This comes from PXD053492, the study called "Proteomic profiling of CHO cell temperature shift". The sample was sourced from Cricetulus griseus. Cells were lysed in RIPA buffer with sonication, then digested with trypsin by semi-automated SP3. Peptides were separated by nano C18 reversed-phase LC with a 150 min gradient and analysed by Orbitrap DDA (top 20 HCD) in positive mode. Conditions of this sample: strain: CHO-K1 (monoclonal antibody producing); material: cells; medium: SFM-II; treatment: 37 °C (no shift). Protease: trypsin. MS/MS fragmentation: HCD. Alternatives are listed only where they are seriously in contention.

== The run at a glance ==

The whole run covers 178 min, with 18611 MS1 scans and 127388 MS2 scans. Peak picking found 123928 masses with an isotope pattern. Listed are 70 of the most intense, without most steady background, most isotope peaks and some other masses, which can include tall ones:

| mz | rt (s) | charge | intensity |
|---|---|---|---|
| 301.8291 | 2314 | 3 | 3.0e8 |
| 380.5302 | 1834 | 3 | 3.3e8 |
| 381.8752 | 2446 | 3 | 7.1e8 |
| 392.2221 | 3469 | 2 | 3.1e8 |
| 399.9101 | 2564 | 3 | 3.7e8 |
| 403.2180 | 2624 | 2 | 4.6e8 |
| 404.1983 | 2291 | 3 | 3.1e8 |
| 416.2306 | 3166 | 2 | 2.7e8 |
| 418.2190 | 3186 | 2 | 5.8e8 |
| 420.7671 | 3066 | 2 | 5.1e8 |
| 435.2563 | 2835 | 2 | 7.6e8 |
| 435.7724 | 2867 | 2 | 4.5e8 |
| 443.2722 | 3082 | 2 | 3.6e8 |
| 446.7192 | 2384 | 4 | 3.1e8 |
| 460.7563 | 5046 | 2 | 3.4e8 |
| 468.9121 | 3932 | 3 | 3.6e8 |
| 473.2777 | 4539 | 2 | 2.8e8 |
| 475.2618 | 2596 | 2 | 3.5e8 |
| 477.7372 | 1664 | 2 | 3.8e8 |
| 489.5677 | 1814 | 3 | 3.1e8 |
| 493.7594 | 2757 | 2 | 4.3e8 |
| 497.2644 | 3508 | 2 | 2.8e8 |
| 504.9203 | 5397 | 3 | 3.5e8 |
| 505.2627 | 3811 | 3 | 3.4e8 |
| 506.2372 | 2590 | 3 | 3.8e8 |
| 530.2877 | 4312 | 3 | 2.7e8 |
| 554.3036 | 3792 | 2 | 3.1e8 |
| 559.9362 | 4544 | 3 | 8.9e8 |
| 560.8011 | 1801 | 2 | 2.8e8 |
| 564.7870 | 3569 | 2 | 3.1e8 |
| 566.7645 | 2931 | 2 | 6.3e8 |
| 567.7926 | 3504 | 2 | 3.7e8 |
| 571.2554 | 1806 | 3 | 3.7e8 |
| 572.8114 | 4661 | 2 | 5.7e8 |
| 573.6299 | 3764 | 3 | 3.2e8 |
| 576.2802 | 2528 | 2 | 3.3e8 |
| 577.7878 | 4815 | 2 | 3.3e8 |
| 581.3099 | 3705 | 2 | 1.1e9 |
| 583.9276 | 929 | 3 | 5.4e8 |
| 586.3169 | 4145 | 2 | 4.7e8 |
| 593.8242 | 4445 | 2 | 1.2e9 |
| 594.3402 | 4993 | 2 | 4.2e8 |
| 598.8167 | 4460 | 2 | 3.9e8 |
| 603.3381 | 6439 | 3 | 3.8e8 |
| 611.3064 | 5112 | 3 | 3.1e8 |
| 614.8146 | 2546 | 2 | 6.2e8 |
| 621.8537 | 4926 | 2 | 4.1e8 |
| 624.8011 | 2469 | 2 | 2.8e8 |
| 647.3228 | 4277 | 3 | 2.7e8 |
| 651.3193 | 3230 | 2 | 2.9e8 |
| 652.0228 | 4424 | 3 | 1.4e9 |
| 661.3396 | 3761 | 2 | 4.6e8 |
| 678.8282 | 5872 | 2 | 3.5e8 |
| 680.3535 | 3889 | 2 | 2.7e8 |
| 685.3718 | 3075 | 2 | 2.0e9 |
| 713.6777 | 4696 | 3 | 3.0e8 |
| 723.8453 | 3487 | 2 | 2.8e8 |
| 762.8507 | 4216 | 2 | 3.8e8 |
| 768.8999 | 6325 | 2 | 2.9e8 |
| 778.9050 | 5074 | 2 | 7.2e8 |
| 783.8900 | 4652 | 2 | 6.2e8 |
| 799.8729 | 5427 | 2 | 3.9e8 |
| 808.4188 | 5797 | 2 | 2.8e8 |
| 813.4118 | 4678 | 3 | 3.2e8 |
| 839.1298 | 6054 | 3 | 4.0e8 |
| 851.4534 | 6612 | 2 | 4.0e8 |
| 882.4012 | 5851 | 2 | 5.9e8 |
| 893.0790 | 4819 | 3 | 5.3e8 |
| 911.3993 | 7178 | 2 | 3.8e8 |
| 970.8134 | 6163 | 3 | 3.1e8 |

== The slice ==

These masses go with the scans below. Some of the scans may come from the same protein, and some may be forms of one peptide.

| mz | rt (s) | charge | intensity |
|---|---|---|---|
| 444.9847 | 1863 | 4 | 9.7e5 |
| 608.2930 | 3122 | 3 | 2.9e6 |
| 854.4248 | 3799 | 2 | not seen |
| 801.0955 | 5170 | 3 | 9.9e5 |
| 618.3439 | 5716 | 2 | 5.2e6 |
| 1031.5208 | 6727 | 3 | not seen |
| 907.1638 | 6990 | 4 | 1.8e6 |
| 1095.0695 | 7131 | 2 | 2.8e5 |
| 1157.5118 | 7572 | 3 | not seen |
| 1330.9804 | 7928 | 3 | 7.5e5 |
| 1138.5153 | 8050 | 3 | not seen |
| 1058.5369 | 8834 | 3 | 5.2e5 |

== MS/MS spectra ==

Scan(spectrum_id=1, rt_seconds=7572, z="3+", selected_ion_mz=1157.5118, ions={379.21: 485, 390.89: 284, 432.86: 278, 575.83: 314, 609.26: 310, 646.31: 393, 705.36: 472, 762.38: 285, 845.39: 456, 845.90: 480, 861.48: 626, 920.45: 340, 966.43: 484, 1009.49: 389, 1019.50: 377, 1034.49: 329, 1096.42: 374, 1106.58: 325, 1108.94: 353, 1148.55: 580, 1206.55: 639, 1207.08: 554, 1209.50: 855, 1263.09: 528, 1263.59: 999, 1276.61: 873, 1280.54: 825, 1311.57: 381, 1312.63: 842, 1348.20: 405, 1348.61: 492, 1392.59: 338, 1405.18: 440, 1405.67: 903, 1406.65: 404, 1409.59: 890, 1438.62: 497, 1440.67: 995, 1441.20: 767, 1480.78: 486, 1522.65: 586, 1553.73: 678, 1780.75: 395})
Rank 1: KADYQVVDDEIEANVEEIEANEEDIDDGFR picked at isotope +1
Chance of being right: 60%
Could also be: KADYQVVDDEIEAN[Deamidated]VEEIEANEEDIDDGFR (30%)
Either deamidation, or the instrument picked a heavier isotope.
From: Calpain-2 catalytic subunit (Capn2, A0A9J7GZ09)
Labelled peaks, taking the likeliest candidate:
- 379.21: y3
- 609.26: y5
- 705.36: b6
- 845.39: b15++
- 966.43: y8
- 1034.49: b9
- 1209.50: y10
- 1276.61: b11
- 1280.54: y11
- 1405.67: b12
- 1409.59: y12
- 1522.65: y13
- 1780.75: y15

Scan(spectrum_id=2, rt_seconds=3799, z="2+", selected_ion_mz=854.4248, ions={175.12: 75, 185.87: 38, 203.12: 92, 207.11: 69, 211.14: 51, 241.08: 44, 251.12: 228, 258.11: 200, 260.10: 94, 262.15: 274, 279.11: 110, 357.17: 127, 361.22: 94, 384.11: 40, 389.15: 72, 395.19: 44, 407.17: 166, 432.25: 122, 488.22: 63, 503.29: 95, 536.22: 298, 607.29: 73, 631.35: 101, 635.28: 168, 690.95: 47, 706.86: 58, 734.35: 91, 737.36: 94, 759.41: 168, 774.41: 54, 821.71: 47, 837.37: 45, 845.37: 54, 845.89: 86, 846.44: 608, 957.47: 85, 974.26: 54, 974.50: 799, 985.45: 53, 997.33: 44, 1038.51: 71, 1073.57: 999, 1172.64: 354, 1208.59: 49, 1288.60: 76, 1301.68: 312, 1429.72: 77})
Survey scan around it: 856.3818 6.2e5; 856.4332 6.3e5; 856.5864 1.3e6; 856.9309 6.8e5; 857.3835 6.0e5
Rank 1: FMQEVVQSQQAAVSR
Chance of being right: 99%
From: Rho guanine nucleotide exchange factor 1 (A0A8C2LAQ4)
Labelled peaks:
- 175.12: y1
- 251.12: a2
- 258.11: int(QE)
- 260.10: int(MQ)
- 262.15: y2
- 279.11: b2
- 357.17: int(QEV)
- 361.22: y3
- 389.15: int(MQE)
- 407.17: b3
- 432.25: y4
- 488.22: int(MQEV)
- 503.29: y5
- 536.22: b4
- 631.35: y6
- 635.28: b5
- 706.86: y13-NH3++
- 734.35: b6
- 759.41: y7
- 846.44: y8
- 957.47: y9-NH3
- 974.50: y9
- 1073.57: y10
- 1172.64: y11
- 1301.68: y12
- 1429.72: y13

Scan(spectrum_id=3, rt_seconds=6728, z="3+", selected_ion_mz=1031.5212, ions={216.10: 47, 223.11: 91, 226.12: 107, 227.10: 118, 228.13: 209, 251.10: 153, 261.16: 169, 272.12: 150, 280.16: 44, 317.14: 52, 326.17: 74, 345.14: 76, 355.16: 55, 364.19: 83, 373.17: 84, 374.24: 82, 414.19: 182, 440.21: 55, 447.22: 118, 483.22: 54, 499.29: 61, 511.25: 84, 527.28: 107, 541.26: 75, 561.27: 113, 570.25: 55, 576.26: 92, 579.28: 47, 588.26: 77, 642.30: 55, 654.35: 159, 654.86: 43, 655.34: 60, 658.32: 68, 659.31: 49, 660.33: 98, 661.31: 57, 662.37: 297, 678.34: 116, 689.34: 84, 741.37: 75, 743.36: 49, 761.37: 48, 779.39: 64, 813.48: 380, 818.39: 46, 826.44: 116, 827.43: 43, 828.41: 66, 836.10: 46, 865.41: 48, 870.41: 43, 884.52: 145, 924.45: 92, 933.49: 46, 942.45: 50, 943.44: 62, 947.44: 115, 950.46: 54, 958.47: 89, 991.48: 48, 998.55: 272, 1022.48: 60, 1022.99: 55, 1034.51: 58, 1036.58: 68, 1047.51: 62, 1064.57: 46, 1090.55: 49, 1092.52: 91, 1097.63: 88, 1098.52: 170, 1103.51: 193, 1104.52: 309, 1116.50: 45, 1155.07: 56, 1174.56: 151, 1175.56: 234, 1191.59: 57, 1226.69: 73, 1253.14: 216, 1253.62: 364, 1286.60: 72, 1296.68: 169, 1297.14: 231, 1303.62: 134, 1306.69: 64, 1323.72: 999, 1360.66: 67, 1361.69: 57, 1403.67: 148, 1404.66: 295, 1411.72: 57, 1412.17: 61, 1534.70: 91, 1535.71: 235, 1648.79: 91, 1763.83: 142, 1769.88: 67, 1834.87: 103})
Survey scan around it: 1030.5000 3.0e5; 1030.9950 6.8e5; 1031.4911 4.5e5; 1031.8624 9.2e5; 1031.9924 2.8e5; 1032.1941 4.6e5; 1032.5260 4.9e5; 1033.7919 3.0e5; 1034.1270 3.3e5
Rank 1: SYLSQVTYSSPVTENLPEVNAPTQLINK
Chance of being right: 90%
From: Protein prune homolog 2 (LOC100767704, A0A9J7JK96)
Labelled peaks:
- 223.11: a2
- 251.10: b2
- 261.16: y2
- 272.12: int(SSP)
- 326.17: int(PEV)
- 345.14: int(TEN)
- 364.19: b3
- 374.24: y3
- 440.21: int(PEVN)
- 511.25: int(PEVNA)
- 541.26: int(PVTEN)
- 561.27: b5-H2O
- 579.28: b5
- 660.33: b6-H2O
- 661.31: b6-NH3
- 662.37: y12++
- 678.34: b6
- 761.37: b7-H2O
- 779.39: b7
- 813.48: y7
- 884.52: y8
- 924.45: b8-H2O
- 942.45: b8
- 998.55: y9
- 1097.63: y10
- 1098.52: b10-H2O
- 1116.50: b10
- 1226.69: y11
- 1306.69: y12-NH3
- 1323.72: y12
- 1769.88: b16
Likely co-fragmented peptide: NIADLMTQAGVEELEGENK [z=2] - b2 228.13, b4 414.19, y4 447.22, b5 527.28, y5 576.26, b6 658.32, y6 689.34, y7 818.39, y8 947.44, b9 958.47, y10 1103.51, y11 1174.56, y13 1403.67, y14 1534.70

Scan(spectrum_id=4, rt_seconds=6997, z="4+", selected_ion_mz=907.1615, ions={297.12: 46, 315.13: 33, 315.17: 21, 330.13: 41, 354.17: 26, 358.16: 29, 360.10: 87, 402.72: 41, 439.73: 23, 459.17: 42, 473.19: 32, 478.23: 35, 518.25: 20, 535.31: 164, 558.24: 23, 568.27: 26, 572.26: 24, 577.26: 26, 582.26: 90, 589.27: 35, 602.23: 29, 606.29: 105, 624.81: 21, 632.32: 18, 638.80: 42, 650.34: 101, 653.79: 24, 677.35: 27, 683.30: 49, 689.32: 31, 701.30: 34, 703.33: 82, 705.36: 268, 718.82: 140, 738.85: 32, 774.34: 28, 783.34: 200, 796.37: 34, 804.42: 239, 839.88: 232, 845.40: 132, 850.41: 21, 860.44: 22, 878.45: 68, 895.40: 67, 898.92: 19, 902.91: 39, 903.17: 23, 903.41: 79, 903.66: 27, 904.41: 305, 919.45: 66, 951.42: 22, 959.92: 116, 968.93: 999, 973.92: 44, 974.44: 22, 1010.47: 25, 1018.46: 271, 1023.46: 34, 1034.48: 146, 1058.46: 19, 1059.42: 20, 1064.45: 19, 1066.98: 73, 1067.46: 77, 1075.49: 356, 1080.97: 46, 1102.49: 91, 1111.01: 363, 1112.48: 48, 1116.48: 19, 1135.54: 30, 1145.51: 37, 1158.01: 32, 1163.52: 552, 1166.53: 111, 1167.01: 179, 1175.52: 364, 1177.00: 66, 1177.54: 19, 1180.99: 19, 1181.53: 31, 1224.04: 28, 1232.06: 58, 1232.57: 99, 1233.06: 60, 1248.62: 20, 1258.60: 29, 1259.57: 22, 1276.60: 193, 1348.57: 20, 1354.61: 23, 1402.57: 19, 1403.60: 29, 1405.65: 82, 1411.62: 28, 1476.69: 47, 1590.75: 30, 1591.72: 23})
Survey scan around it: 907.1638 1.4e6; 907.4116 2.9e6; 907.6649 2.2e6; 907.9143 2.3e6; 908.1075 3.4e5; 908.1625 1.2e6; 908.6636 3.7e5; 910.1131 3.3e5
Rank 1: KADYQVVDDEIEANVEEIEANEEDIDDGFRR
Chance of being right: 99%
From: Calpain-2 catalytic subunit (Capn2, A0A9J7GZ09)
Labelled peaks:
- 297.12: int(EAN-H2O)
- 315.13: int(EAN)
- 315.17: b3
- 330.13: int(VDD)
- 358.16: int(DEI)
- 360.10: int(DDE)
- 402.72: b7++
- 439.73: y7++
- 459.17: int(VDDE)
- 473.19: int(DDEI)
- 478.23: b4
- 535.31: y4
- 582.26: b10++
- 589.27: b5-NH3
- 606.29: b5
- 632.32: y5-H2O
- 638.80: b11++
- 650.34: y5
- 683.30: y11++
- 703.33: b12++
- 705.36: b6
- 718.82: y12++
- 738.85: b13++
- 774.34: y13-H2O++
- 783.34: y13++
- 804.42: b7
- 839.88: y14++
- 845.40: b15++
- 860.44: y7-H2O
- 878.45: y7
- 895.40: y15-H2O++
- 902.91: precursor-NH3++++
- 904.41: y15++
- 919.45: b8
- 959.92: y16-H2O++
- 968.93: y16++
- 974.44: b17++
- 1018.46: y17++
- 1034.48: b9
- 1066.98: y18-NH3++
- 1075.49: y18++
- 1102.49: y19-NH3++
- 1111.01: y19++
- 1145.51: b10-H2O
- 1163.52: b10
- 1167.01: y20-NH3++
- 1175.52: y20++
- 1232.06: y21++
- 1258.60: b11-H2O
- 1259.57: b11-NH3
- 1276.60: b11
- 1348.57: y11-NH3
- 1405.65: b12
- 1411.62: y24++
- 1476.69: b13

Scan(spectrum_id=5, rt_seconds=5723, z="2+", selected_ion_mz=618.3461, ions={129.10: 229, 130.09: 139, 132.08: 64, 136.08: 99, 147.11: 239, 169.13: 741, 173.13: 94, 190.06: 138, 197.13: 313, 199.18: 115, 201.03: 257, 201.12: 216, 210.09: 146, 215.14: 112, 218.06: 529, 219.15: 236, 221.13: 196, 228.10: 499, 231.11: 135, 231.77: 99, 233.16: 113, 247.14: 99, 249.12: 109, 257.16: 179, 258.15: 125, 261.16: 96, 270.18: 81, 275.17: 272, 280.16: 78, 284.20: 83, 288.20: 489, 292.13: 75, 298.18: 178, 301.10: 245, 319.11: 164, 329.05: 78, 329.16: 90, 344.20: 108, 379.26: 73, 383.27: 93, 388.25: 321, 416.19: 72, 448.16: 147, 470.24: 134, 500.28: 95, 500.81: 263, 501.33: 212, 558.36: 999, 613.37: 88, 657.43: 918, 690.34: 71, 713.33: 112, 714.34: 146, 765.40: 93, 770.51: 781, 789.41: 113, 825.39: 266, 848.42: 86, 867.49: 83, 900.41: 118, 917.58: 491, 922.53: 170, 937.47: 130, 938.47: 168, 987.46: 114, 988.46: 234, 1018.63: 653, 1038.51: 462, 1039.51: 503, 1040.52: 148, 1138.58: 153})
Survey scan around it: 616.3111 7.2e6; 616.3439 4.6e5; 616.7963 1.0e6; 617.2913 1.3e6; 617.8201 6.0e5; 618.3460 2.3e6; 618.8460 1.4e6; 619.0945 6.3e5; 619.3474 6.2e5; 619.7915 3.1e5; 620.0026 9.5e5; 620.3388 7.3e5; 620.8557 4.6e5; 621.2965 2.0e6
Rank 1: GC[Carbamidomethyl]TFLVGLIQK
Chance of being right: 99%
From: Calpain-2 catalytic subunit (Capn2, A0A9J7GZ09)
Labelled peaks:
- 129.10: y1-H2O
- 130.09: y1-NH3
- 147.11: y1
- 190.06: a2
- 218.06: b2
- 221.13: int(TF-CO)
- 231.11: int(TF-H2O)
- 233.16: int(FL-CO)
- 249.12: int(TF)
- 257.16: y2-H2O
- 258.15: y2-NH3
- 261.16: int(FL)
- 270.18: int(LVG)
- 275.17: y2
- 284.20: int(GLI)
- 301.10: b3-H2O
- 319.11: b3
- 383.27: int(LVGL)
- 388.25: y3
- 448.16: b4-H2O
- 500.81: y9-H2O++
- 558.36: y5
- 657.43: y6
- 770.51: y7
- 848.42: b8
- 917.58: y8
- 1018.63: y9

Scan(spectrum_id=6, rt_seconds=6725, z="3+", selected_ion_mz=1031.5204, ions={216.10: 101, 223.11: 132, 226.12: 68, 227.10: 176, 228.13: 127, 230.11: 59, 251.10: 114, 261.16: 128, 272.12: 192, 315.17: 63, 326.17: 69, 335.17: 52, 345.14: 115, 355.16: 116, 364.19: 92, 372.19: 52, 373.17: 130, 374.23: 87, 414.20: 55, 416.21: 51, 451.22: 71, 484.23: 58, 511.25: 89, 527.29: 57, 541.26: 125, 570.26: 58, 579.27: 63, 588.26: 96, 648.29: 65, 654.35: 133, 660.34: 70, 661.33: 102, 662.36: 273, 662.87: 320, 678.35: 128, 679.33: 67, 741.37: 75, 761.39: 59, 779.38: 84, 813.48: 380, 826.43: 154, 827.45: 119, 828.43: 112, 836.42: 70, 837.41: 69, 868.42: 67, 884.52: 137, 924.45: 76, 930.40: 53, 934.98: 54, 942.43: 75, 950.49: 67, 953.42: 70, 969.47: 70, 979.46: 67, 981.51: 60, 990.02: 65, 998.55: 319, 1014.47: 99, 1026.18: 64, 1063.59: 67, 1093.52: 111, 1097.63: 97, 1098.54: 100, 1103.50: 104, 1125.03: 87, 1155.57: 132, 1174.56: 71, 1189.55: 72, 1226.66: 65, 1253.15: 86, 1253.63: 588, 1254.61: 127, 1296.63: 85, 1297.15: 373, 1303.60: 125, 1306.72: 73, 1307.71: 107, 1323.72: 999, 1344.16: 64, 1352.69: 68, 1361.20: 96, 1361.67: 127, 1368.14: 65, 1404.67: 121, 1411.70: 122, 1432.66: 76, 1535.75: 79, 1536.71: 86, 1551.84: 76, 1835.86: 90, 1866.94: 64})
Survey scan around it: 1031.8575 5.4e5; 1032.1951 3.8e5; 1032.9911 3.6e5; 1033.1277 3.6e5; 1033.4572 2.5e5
The same precursor as scan 3 and at about the same time. Recurring here: scan 3's y3, y7, y8, y9, y10, y11, y12 and y12++.
Rank 1: SYLSQVTYSSPVTENLPEVNAPTQLINK
Chance of being right: 90%
From: Protein prune homolog 2 (LOC100767704, A0A9J7JK96)
Labelled peaks:
- 223.11: a2
- 251.10: b2
- 261.16: y2
- 272.12: int(SSP)
- 315.17: int(SQV)
- 345.14: int(TEN)
- 364.19: b3
- 374.23: y3
- 414.20: int(EVNA)
- 451.22: b4
- 511.25: int(PEVNA)
- 541.26: int(PVTEN)
- 579.27: b5
- 660.34: b6-H2O
- 661.33: b6-NH3
- 662.36: y12++
- 662.87: y12++ isotope
- 678.35: b6
- 761.39: b7-H2O
- 779.38: b7
- 813.48: y7
- 884.52: y8
- 924.45: b8-H2O
- 998.55: y9
- 1097.63: y10
- 1226.66: y11
- 1306.72: y12-NH3
- 1323.72: y12
- 1866.94: b17

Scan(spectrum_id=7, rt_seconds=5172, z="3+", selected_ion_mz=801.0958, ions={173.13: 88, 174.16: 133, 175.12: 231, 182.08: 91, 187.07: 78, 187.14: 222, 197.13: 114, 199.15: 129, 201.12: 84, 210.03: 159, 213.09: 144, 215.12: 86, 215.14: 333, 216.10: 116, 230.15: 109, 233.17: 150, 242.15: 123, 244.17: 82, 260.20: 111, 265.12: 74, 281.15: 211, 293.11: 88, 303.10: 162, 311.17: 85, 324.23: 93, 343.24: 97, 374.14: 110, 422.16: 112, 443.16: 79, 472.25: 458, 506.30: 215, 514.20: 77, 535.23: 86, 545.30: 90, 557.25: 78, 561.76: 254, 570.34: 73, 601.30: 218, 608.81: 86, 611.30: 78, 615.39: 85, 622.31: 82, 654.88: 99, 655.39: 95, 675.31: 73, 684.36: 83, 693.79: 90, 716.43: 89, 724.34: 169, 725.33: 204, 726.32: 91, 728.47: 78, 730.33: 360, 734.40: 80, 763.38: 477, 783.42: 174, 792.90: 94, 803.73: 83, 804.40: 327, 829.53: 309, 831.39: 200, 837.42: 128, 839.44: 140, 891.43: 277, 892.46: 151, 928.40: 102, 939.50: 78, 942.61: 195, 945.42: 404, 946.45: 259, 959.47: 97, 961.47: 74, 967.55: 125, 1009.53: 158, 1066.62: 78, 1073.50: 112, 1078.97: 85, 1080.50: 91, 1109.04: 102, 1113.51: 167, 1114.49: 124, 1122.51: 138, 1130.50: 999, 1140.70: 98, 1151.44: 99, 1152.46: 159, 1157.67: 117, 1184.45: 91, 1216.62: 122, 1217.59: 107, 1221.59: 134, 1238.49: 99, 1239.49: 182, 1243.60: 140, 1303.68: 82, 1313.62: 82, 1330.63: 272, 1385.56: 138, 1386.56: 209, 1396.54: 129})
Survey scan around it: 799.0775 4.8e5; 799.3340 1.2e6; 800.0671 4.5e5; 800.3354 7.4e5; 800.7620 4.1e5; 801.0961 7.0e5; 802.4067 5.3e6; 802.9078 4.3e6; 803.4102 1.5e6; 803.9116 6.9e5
Rank 1: LTKYPLLLQSIGQNTEEPAER picked at isotope +1
Chance of being right: 99%
From: Rho guanine nucleotide exchange factor 1 (A0A8C2LAQ4)
Labelled peaks:
- 175.12: y1
- 187.14: a2
- 197.13: b2-H2O
- 215.14: b2
- 324.23: int(PLL)
- 343.24: b3
- 472.25: y4
- 506.30: b4
- 557.25: y10-NH3++
- 570.34: b10-H2O++
- 601.30: y5
- 622.31: y11++
- 655.39: b12-H2O++
- 716.43: b6
- 730.33: y6
- 829.53: b7
- 831.39: y7
- 928.40: y8-NH3
- 939.50: y17-NH3++
- 942.61: b8
- 945.42: y8
- 1073.50: y9
- 1113.51: y10-NH3
- 1130.50: y10
- 1140.70: b10-NH3
- 1157.67: b10
- 1243.60: y11
- 1313.62: y12-NH3
- 1330.63: y12

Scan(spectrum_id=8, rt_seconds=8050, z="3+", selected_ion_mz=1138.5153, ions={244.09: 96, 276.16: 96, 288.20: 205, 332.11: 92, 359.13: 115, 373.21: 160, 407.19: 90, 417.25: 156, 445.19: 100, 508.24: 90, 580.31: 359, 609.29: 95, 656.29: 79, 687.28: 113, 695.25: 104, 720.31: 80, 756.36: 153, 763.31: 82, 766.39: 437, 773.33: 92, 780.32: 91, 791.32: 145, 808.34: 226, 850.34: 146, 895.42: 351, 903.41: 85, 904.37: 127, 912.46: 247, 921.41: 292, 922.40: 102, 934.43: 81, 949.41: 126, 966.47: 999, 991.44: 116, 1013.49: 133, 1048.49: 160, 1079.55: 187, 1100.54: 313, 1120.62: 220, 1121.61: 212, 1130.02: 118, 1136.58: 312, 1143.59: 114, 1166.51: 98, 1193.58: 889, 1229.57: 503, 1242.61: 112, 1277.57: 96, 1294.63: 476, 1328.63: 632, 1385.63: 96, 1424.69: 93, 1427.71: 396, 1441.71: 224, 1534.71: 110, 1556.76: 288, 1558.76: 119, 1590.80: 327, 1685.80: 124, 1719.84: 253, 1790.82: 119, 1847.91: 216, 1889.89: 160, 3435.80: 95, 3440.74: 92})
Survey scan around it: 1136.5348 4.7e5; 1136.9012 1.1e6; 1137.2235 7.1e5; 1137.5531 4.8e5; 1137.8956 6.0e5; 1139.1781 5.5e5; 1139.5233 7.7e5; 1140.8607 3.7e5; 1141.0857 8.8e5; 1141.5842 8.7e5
Rank 1: INGC[Carbamidomethyl]YEALSGGATTEGFEDFTGGIAEWYELR
Chance of being right: 99%
From: Calpain-2 catalytic subunit (Capn2, A0A9J7GZ09)
Labelled peaks:
- 288.20: y2
- 417.25: y3
- 445.19: b4
- 580.31: y4
- 766.39: y5
- 808.34: b7
- 895.42: y6
- 903.41: b8-H2O
- 904.37: b8-NH3
- 921.41: b8
- 966.47: y7
- 1079.55: y8
- 1136.58: y9
- 1166.51: y21-NH3++
- 1193.58: y10
- 1277.57: b13-NH3
- 1294.63: y11
- 1424.69: y12-NH3
- 1441.71: y12
- 1556.76: y13
- 1685.80: y14
- 1889.89: y16

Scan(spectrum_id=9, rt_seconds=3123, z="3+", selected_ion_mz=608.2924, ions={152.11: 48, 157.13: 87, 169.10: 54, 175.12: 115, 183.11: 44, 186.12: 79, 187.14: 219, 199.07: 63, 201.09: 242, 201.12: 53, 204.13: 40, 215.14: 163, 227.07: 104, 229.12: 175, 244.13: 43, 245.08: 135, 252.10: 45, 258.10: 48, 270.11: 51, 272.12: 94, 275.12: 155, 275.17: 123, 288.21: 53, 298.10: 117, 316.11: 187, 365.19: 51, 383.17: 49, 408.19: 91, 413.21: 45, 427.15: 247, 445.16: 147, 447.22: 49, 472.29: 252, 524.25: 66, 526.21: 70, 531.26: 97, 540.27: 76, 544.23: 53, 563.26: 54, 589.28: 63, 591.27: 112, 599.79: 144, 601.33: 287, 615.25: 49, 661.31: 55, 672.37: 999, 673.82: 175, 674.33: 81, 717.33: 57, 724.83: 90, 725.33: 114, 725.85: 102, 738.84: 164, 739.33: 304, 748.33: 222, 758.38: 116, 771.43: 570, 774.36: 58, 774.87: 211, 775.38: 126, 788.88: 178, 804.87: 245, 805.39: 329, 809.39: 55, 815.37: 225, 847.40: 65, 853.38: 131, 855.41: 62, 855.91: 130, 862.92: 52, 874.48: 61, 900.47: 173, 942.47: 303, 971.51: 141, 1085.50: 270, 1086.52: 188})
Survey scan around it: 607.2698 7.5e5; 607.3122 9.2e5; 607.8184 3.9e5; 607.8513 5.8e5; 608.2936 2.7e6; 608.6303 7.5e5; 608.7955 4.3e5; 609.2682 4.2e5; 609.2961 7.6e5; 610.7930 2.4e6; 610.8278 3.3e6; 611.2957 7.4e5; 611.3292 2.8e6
Rank 1: LTLSEGHPETPVDGDAGK
Chance of being right: 90%
From: Protein prune homolog 2 (LOC100767704, A0A9J7JK96)
Labelled peaks:
- 186.12: y2-H2O
- 187.14: a2
- 204.13: y2
- 215.14: b2
- 272.12: int(VDG)
- 275.17: y3
- 447.22: y5
- 524.25: b10-H2O++
- 544.23: y6-H2O
- 601.33: b6
- 661.31: y7
- 739.33: y15-H2O++
- 748.33: y15++
- 774.87: b15++
- 804.87: y16++
- 855.41: y17++
- 1085.50: y11
Likely co-fragmented peptide: EDAEVAESPLR [z=2] - y1 175.12, b2 245.08, y2 288.21, b3 316.11, b4 445.16, y4 472.29, y6 672.37, y7 771.43, y9 971.51

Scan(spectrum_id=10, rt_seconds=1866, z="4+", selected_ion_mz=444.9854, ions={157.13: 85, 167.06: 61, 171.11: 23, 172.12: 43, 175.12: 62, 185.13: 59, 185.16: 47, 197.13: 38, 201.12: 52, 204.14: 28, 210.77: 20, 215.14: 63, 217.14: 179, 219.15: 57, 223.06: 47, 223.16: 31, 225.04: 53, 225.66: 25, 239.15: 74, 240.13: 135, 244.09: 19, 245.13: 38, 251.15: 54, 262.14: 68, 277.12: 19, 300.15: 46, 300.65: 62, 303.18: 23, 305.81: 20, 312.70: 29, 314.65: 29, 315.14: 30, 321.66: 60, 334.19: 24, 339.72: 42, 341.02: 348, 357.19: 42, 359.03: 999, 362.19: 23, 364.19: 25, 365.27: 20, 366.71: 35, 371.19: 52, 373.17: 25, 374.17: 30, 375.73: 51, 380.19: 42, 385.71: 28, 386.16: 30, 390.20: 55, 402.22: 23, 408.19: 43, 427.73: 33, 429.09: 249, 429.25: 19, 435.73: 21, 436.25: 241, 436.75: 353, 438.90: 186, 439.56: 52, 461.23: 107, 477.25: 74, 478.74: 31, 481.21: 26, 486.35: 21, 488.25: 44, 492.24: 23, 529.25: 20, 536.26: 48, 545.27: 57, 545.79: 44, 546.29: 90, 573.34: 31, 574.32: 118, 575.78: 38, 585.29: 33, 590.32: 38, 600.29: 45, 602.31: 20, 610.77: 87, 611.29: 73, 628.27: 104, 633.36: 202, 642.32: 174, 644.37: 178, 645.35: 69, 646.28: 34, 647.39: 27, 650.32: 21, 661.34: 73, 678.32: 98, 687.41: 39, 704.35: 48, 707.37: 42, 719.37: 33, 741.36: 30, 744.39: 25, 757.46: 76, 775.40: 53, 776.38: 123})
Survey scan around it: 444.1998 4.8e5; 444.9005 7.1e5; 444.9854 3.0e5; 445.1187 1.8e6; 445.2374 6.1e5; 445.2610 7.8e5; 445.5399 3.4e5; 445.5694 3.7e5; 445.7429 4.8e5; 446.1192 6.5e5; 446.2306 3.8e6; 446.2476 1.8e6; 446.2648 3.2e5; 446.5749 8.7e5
Rank 1: HLKVEVDGEKPGPTDR
Chance of being right: 90%
From: Rho guanine nucleotide exchange factor 1 (A0A8C2LAQ4)
Labelled peaks:
- 175.12: y1
- 223.16: a2
- 251.15: b2
- 321.66: y6++
- 374.17: y3-NH3
- 385.71: y7++
- 402.22: b7-H2O++
- 478.74: y9++
- 488.25: y4
- 536.26: y10++
- 545.27: y5
- 590.32: b5-NH3
- 642.32: y6
- 645.35: b12++
- 650.32: y12++
- 744.39: b14++
Likely co-fragmented peptide: ELHEHLLAQDK [z=3] - y2 262.14, b3 380.19, y4 461.23, y5 574.32, y6 687.41

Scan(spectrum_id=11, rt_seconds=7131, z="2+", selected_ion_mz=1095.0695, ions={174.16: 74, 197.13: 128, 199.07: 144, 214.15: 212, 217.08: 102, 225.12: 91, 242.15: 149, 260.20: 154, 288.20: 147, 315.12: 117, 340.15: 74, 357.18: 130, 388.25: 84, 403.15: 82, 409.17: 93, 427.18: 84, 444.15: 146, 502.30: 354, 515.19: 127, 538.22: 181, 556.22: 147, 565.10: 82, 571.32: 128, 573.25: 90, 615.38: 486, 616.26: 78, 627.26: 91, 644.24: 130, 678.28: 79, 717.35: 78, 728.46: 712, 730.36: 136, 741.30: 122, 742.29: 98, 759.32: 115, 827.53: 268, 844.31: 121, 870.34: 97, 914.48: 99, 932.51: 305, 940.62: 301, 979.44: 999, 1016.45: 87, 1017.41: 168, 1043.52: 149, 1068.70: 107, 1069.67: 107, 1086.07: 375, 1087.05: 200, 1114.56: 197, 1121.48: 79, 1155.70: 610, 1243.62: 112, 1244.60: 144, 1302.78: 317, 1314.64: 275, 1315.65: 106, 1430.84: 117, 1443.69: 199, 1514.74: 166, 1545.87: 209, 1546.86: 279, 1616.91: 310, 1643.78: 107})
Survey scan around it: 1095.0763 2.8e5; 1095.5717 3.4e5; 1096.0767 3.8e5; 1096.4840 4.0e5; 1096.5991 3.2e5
Rank 1: QLDSEADQFSQLVILNQIK
Chance of being right: 99%
From: Protein prune homolog 2 (LOC100767704, A0A9J7JK96)
Labelled peaks:
- 199.07: int(SE-H2O)
- 214.15: a2
- 217.08: int(SE)
- 225.12: b2-NH3
- 242.15: b2
- 260.20: y2
- 340.15: b3-NH3
- 357.18: b3
- 388.25: y3
- 403.15: int(DSEA)
- 427.18: b4-NH3
- 502.30: y4
- 556.22: b5-NH3
- 573.25: b5
- 615.38: y5
- 627.26: b6-NH3
- 728.46: y6
- 741.30: b7-H2O
- 742.29: b7-NH3
- 759.32: b7
- 827.53: y7
- 870.34: b8-NH3
- 940.62: y8
- 1016.45: b9-H2O
- 1017.41: b9-NH3
- 1068.70: y9
- 1086.07: precursor-H2O++
- 1121.48: b10
- 1155.70: y10
- 1302.78: y11
- 1430.84: y12
- 1443.69: b13-H2O
- 1545.87: y13
- 1546.86: y13 isotope
- 1616.91: y14
Likely co-fragmented peptide: MTPGC[Carbamidomethyl]EAEAEAEAIC[Carbamidomethyl]YFIK [z=2] - y5 730.36, y7 914.48, y8 1043.52, y9 1114.56, y11 1314.64

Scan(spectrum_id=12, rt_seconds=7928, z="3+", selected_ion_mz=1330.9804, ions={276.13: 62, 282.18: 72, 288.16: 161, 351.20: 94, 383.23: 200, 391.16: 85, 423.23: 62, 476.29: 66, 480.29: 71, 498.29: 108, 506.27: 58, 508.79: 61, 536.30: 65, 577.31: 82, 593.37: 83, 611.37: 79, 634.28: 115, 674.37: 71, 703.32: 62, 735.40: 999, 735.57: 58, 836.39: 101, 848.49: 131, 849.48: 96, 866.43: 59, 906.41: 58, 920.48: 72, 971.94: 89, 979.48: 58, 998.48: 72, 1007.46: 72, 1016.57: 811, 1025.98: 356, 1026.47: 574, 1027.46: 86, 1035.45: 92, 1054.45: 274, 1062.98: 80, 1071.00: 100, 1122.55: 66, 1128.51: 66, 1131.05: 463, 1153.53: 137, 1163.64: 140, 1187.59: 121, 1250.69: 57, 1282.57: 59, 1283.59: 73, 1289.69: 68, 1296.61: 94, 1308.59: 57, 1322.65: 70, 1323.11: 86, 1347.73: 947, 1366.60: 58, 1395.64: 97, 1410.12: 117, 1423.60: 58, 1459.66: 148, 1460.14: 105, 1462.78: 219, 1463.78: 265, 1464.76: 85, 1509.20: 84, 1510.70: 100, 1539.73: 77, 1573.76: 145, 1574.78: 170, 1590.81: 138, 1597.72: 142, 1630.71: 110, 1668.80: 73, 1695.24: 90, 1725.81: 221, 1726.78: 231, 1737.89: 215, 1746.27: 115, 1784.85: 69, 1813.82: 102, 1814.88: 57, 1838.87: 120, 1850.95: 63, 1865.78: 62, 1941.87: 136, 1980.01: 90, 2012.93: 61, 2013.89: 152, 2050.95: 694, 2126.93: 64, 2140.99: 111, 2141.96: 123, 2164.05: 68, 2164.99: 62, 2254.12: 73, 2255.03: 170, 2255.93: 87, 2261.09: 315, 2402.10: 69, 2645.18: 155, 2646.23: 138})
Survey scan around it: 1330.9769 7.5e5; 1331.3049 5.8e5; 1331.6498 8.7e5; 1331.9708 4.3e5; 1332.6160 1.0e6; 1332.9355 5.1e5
Rank 1: YLNQDYETLRNEC[Carbamidomethyl]LEAGALFQDPSFPALPSSLGFK
Chance of being right: 99%
From: Calpain-2 catalytic subunit (Capn2, A0A9J7GZ09)
Labelled peaks:
- 282.18: int(PAL)
- 288.16: int(SSL)
- 351.20: y3
- 508.79: y10++
- 634.28: b5
- 674.37: y13++
- 735.40: y7
- 848.49: y8
- 1016.57: y10
- 1026.47: b17-H2O++
- 1035.45: b17++
- 1071.00: b18++
- 1163.64: y11
- 1250.69: y12
- 1296.61: b10
- 1347.73: y13
- 1462.78: y14
- 1463.78: y14 isotope
- 1539.73: b12
- 1573.76: y15-NH3
- 1590.81: y15
- 1668.80: b29-NH3++
- 1737.89: y16
- 1850.95: y17
- 1941.87: b15
- 2012.93: b16
- 2140.99: b18

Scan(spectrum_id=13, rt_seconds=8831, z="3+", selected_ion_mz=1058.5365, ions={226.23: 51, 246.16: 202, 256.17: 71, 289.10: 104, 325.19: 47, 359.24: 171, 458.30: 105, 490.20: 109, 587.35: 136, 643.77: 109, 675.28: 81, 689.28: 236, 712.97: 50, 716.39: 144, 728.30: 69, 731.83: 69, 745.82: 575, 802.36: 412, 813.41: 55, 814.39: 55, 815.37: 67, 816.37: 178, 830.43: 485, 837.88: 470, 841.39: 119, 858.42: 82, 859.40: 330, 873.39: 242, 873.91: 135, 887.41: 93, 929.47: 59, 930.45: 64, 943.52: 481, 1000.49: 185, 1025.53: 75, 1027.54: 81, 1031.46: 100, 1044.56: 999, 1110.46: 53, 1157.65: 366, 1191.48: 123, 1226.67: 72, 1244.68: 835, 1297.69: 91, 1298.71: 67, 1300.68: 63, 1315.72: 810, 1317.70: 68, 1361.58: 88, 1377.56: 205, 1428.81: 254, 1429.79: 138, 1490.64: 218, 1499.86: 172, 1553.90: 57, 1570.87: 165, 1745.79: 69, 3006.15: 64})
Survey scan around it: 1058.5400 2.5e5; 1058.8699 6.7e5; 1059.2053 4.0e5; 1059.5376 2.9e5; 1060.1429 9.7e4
Rank 1: TDIC[Carbamidomethyl]QGALGDC[Carbamidomethyl]WLLAAIASLTLNEEVLAR
Chance of being right: 99%
From: Calpain-2 catalytic subunit (Capn2, A0A9J7GZ09)
Labelled peaks:
- 246.16: y2
- 256.17: int(LAA)
- 289.10: int(C[Carbamidomethyl]Q)
- 359.24: y3
- 458.30: y4
- 490.20: b4
- 587.35: y5
- 675.28: b6
- 716.39: y6
- 728.30: b7-H2O
- 813.41: y7-NH3
- 830.43: y7
- 841.39: b8-H2O
- 859.40: b8
- 943.52: y8
- 1027.54: y9-NH3
- 1031.46: b10
- 1044.56: y9
- 1157.65: y10
- 1191.48: b11
- 1226.67: y11-H2O
- 1244.68: y11
- 1298.71: y12-NH3
- 1315.72: y12
- 1377.56: b12
- 1428.81: y13
- 1490.64: b13
- 1499.86: y14
- 1570.87: y15
- 1745.79: b16

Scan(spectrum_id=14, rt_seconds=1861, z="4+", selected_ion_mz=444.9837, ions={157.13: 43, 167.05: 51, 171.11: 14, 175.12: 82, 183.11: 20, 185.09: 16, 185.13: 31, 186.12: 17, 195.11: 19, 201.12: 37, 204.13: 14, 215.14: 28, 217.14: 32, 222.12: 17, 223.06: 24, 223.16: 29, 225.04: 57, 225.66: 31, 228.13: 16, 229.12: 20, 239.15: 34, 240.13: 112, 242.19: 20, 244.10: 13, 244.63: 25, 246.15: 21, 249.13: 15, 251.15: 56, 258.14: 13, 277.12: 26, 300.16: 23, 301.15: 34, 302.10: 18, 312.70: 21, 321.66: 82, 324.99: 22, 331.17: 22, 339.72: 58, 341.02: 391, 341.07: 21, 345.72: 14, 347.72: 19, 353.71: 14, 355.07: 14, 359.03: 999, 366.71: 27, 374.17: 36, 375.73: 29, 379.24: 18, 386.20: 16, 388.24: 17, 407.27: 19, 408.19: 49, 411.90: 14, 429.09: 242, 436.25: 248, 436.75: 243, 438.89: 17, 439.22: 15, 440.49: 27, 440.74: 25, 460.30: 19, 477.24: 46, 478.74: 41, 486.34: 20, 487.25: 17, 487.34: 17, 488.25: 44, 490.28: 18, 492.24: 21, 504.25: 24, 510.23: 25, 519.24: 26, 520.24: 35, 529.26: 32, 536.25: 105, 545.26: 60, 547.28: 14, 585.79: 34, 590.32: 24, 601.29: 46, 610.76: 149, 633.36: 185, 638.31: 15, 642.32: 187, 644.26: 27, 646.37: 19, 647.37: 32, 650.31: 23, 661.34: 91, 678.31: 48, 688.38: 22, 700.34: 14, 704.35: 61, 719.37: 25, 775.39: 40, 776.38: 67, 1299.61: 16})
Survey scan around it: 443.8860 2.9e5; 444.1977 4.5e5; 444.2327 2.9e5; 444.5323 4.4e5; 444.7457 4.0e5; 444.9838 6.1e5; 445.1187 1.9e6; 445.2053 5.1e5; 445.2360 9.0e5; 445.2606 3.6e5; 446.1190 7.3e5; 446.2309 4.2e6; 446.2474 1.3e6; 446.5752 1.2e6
Same precursor as scan 10 and at about the same time. Shared peaks include that scan's y1, y4, y5, y6, y6++, y9++, y10++ and y12++.
Rank 1: HLKVEVDGEKPGPTDR
Chance of being right: 99%
From: Rho guanine nucleotide exchange factor 1 (A0A8C2LAQ4)
Labelled peaks:
- 175.12: y1
- 223.16: a2
- 244.63: y4++
- 251.15: b2
- 321.66: y6++
- 353.71: b6++
- 374.17: y3-NH3
- 379.24: b3
- 440.49: precursor-H2O++++
- 440.74: precursor-NH3++++
- 460.30: b4-H2O
- 478.74: y9++
- 488.25: y4
- 504.25: b9++
- 536.25: y10++
- 545.26: y5
- 547.28: y15+++
- 585.79: y11++
- 590.32: b5-NH3
- 642.32: y6
- 650.31: y12++
- 1299.61: y12

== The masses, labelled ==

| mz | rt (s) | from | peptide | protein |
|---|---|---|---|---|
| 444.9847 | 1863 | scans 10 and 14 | HLKVEVDGEKPGPTDR | Rho guanine nucleotide exchange factor 1 (A0A8C2LAQ4) |
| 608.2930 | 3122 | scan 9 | LTLSEGHPETPVDGDAGK | Protein prune homolog 2 (A0A9J7JK96) |
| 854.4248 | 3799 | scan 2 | FMQEVVQSQQAAVSR | Rho guanine nucleotide exchange factor 1 (A0A8C2LAQ4) |
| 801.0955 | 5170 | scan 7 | LTKYPLLLQSIGQNTEEPAER picked at isotope +1 | Rho guanine nucleotide exchange factor 1 (A0A8C2LAQ4) |
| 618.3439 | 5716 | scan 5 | GC[Carbamidomethyl]TFLVGLIQK | Capn2 |
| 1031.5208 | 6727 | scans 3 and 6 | SYLSQVTYSSPVTENLPEVNAPTQLINK | Protein prune homolog 2 (A0A9J7JK96) |
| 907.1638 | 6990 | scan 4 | KADYQVVDDEIEANVEEIEANEEDIDDGFRR | Capn2 |
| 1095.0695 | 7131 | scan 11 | QLDSEADQFSQLVILNQIK | Protein prune homolog 2 (A0A9J7JK96) |
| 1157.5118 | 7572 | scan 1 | KADYQVVDDEIEANVEEIEANEEDIDDGFR picked at isotope +1 (uncertain) | Capn2 |
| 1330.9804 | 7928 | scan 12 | YLNQDYETLRNEC[Carbamidomethyl]LEAGALFQDPSFPALPSSLGFK | Capn2 |
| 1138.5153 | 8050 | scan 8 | INGC[Carbamidomethyl]YEALSGGATTEGFEDFTGGIAEWYELR | Capn2 |
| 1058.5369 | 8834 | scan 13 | TDIC[Carbamidomethyl]QGALGDC[Carbamidomethyl]WLLAAIASLTLNEEVLAR | Capn2 |

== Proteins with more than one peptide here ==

- Scans 1, 4, 5, 8, 12 and 13: 6 peptides of Calpain-2 catalytic subunit (Capn2, A0A9J7GZ09). These scans cover residues 27-61, 95-123, 188-218, 404-414 and 506-536 of its 705 residues.
- Scans 2, 7, 10 and 14: 3 peptides of Rho guanine nucleotide exchange factor 1 (A0A8C2LAQ4). These scans cover residues 137-151, 274-289 and 612-632 of its 1012 residues.
- Scans 3, 6, 9 and 11: 3 peptides of Protein prune homolog 2 (LOC100767704, A0A9J7JK96). These scans cover residues 1900-1918, 1989-2016 and 2296-2313 of its 3083 residues.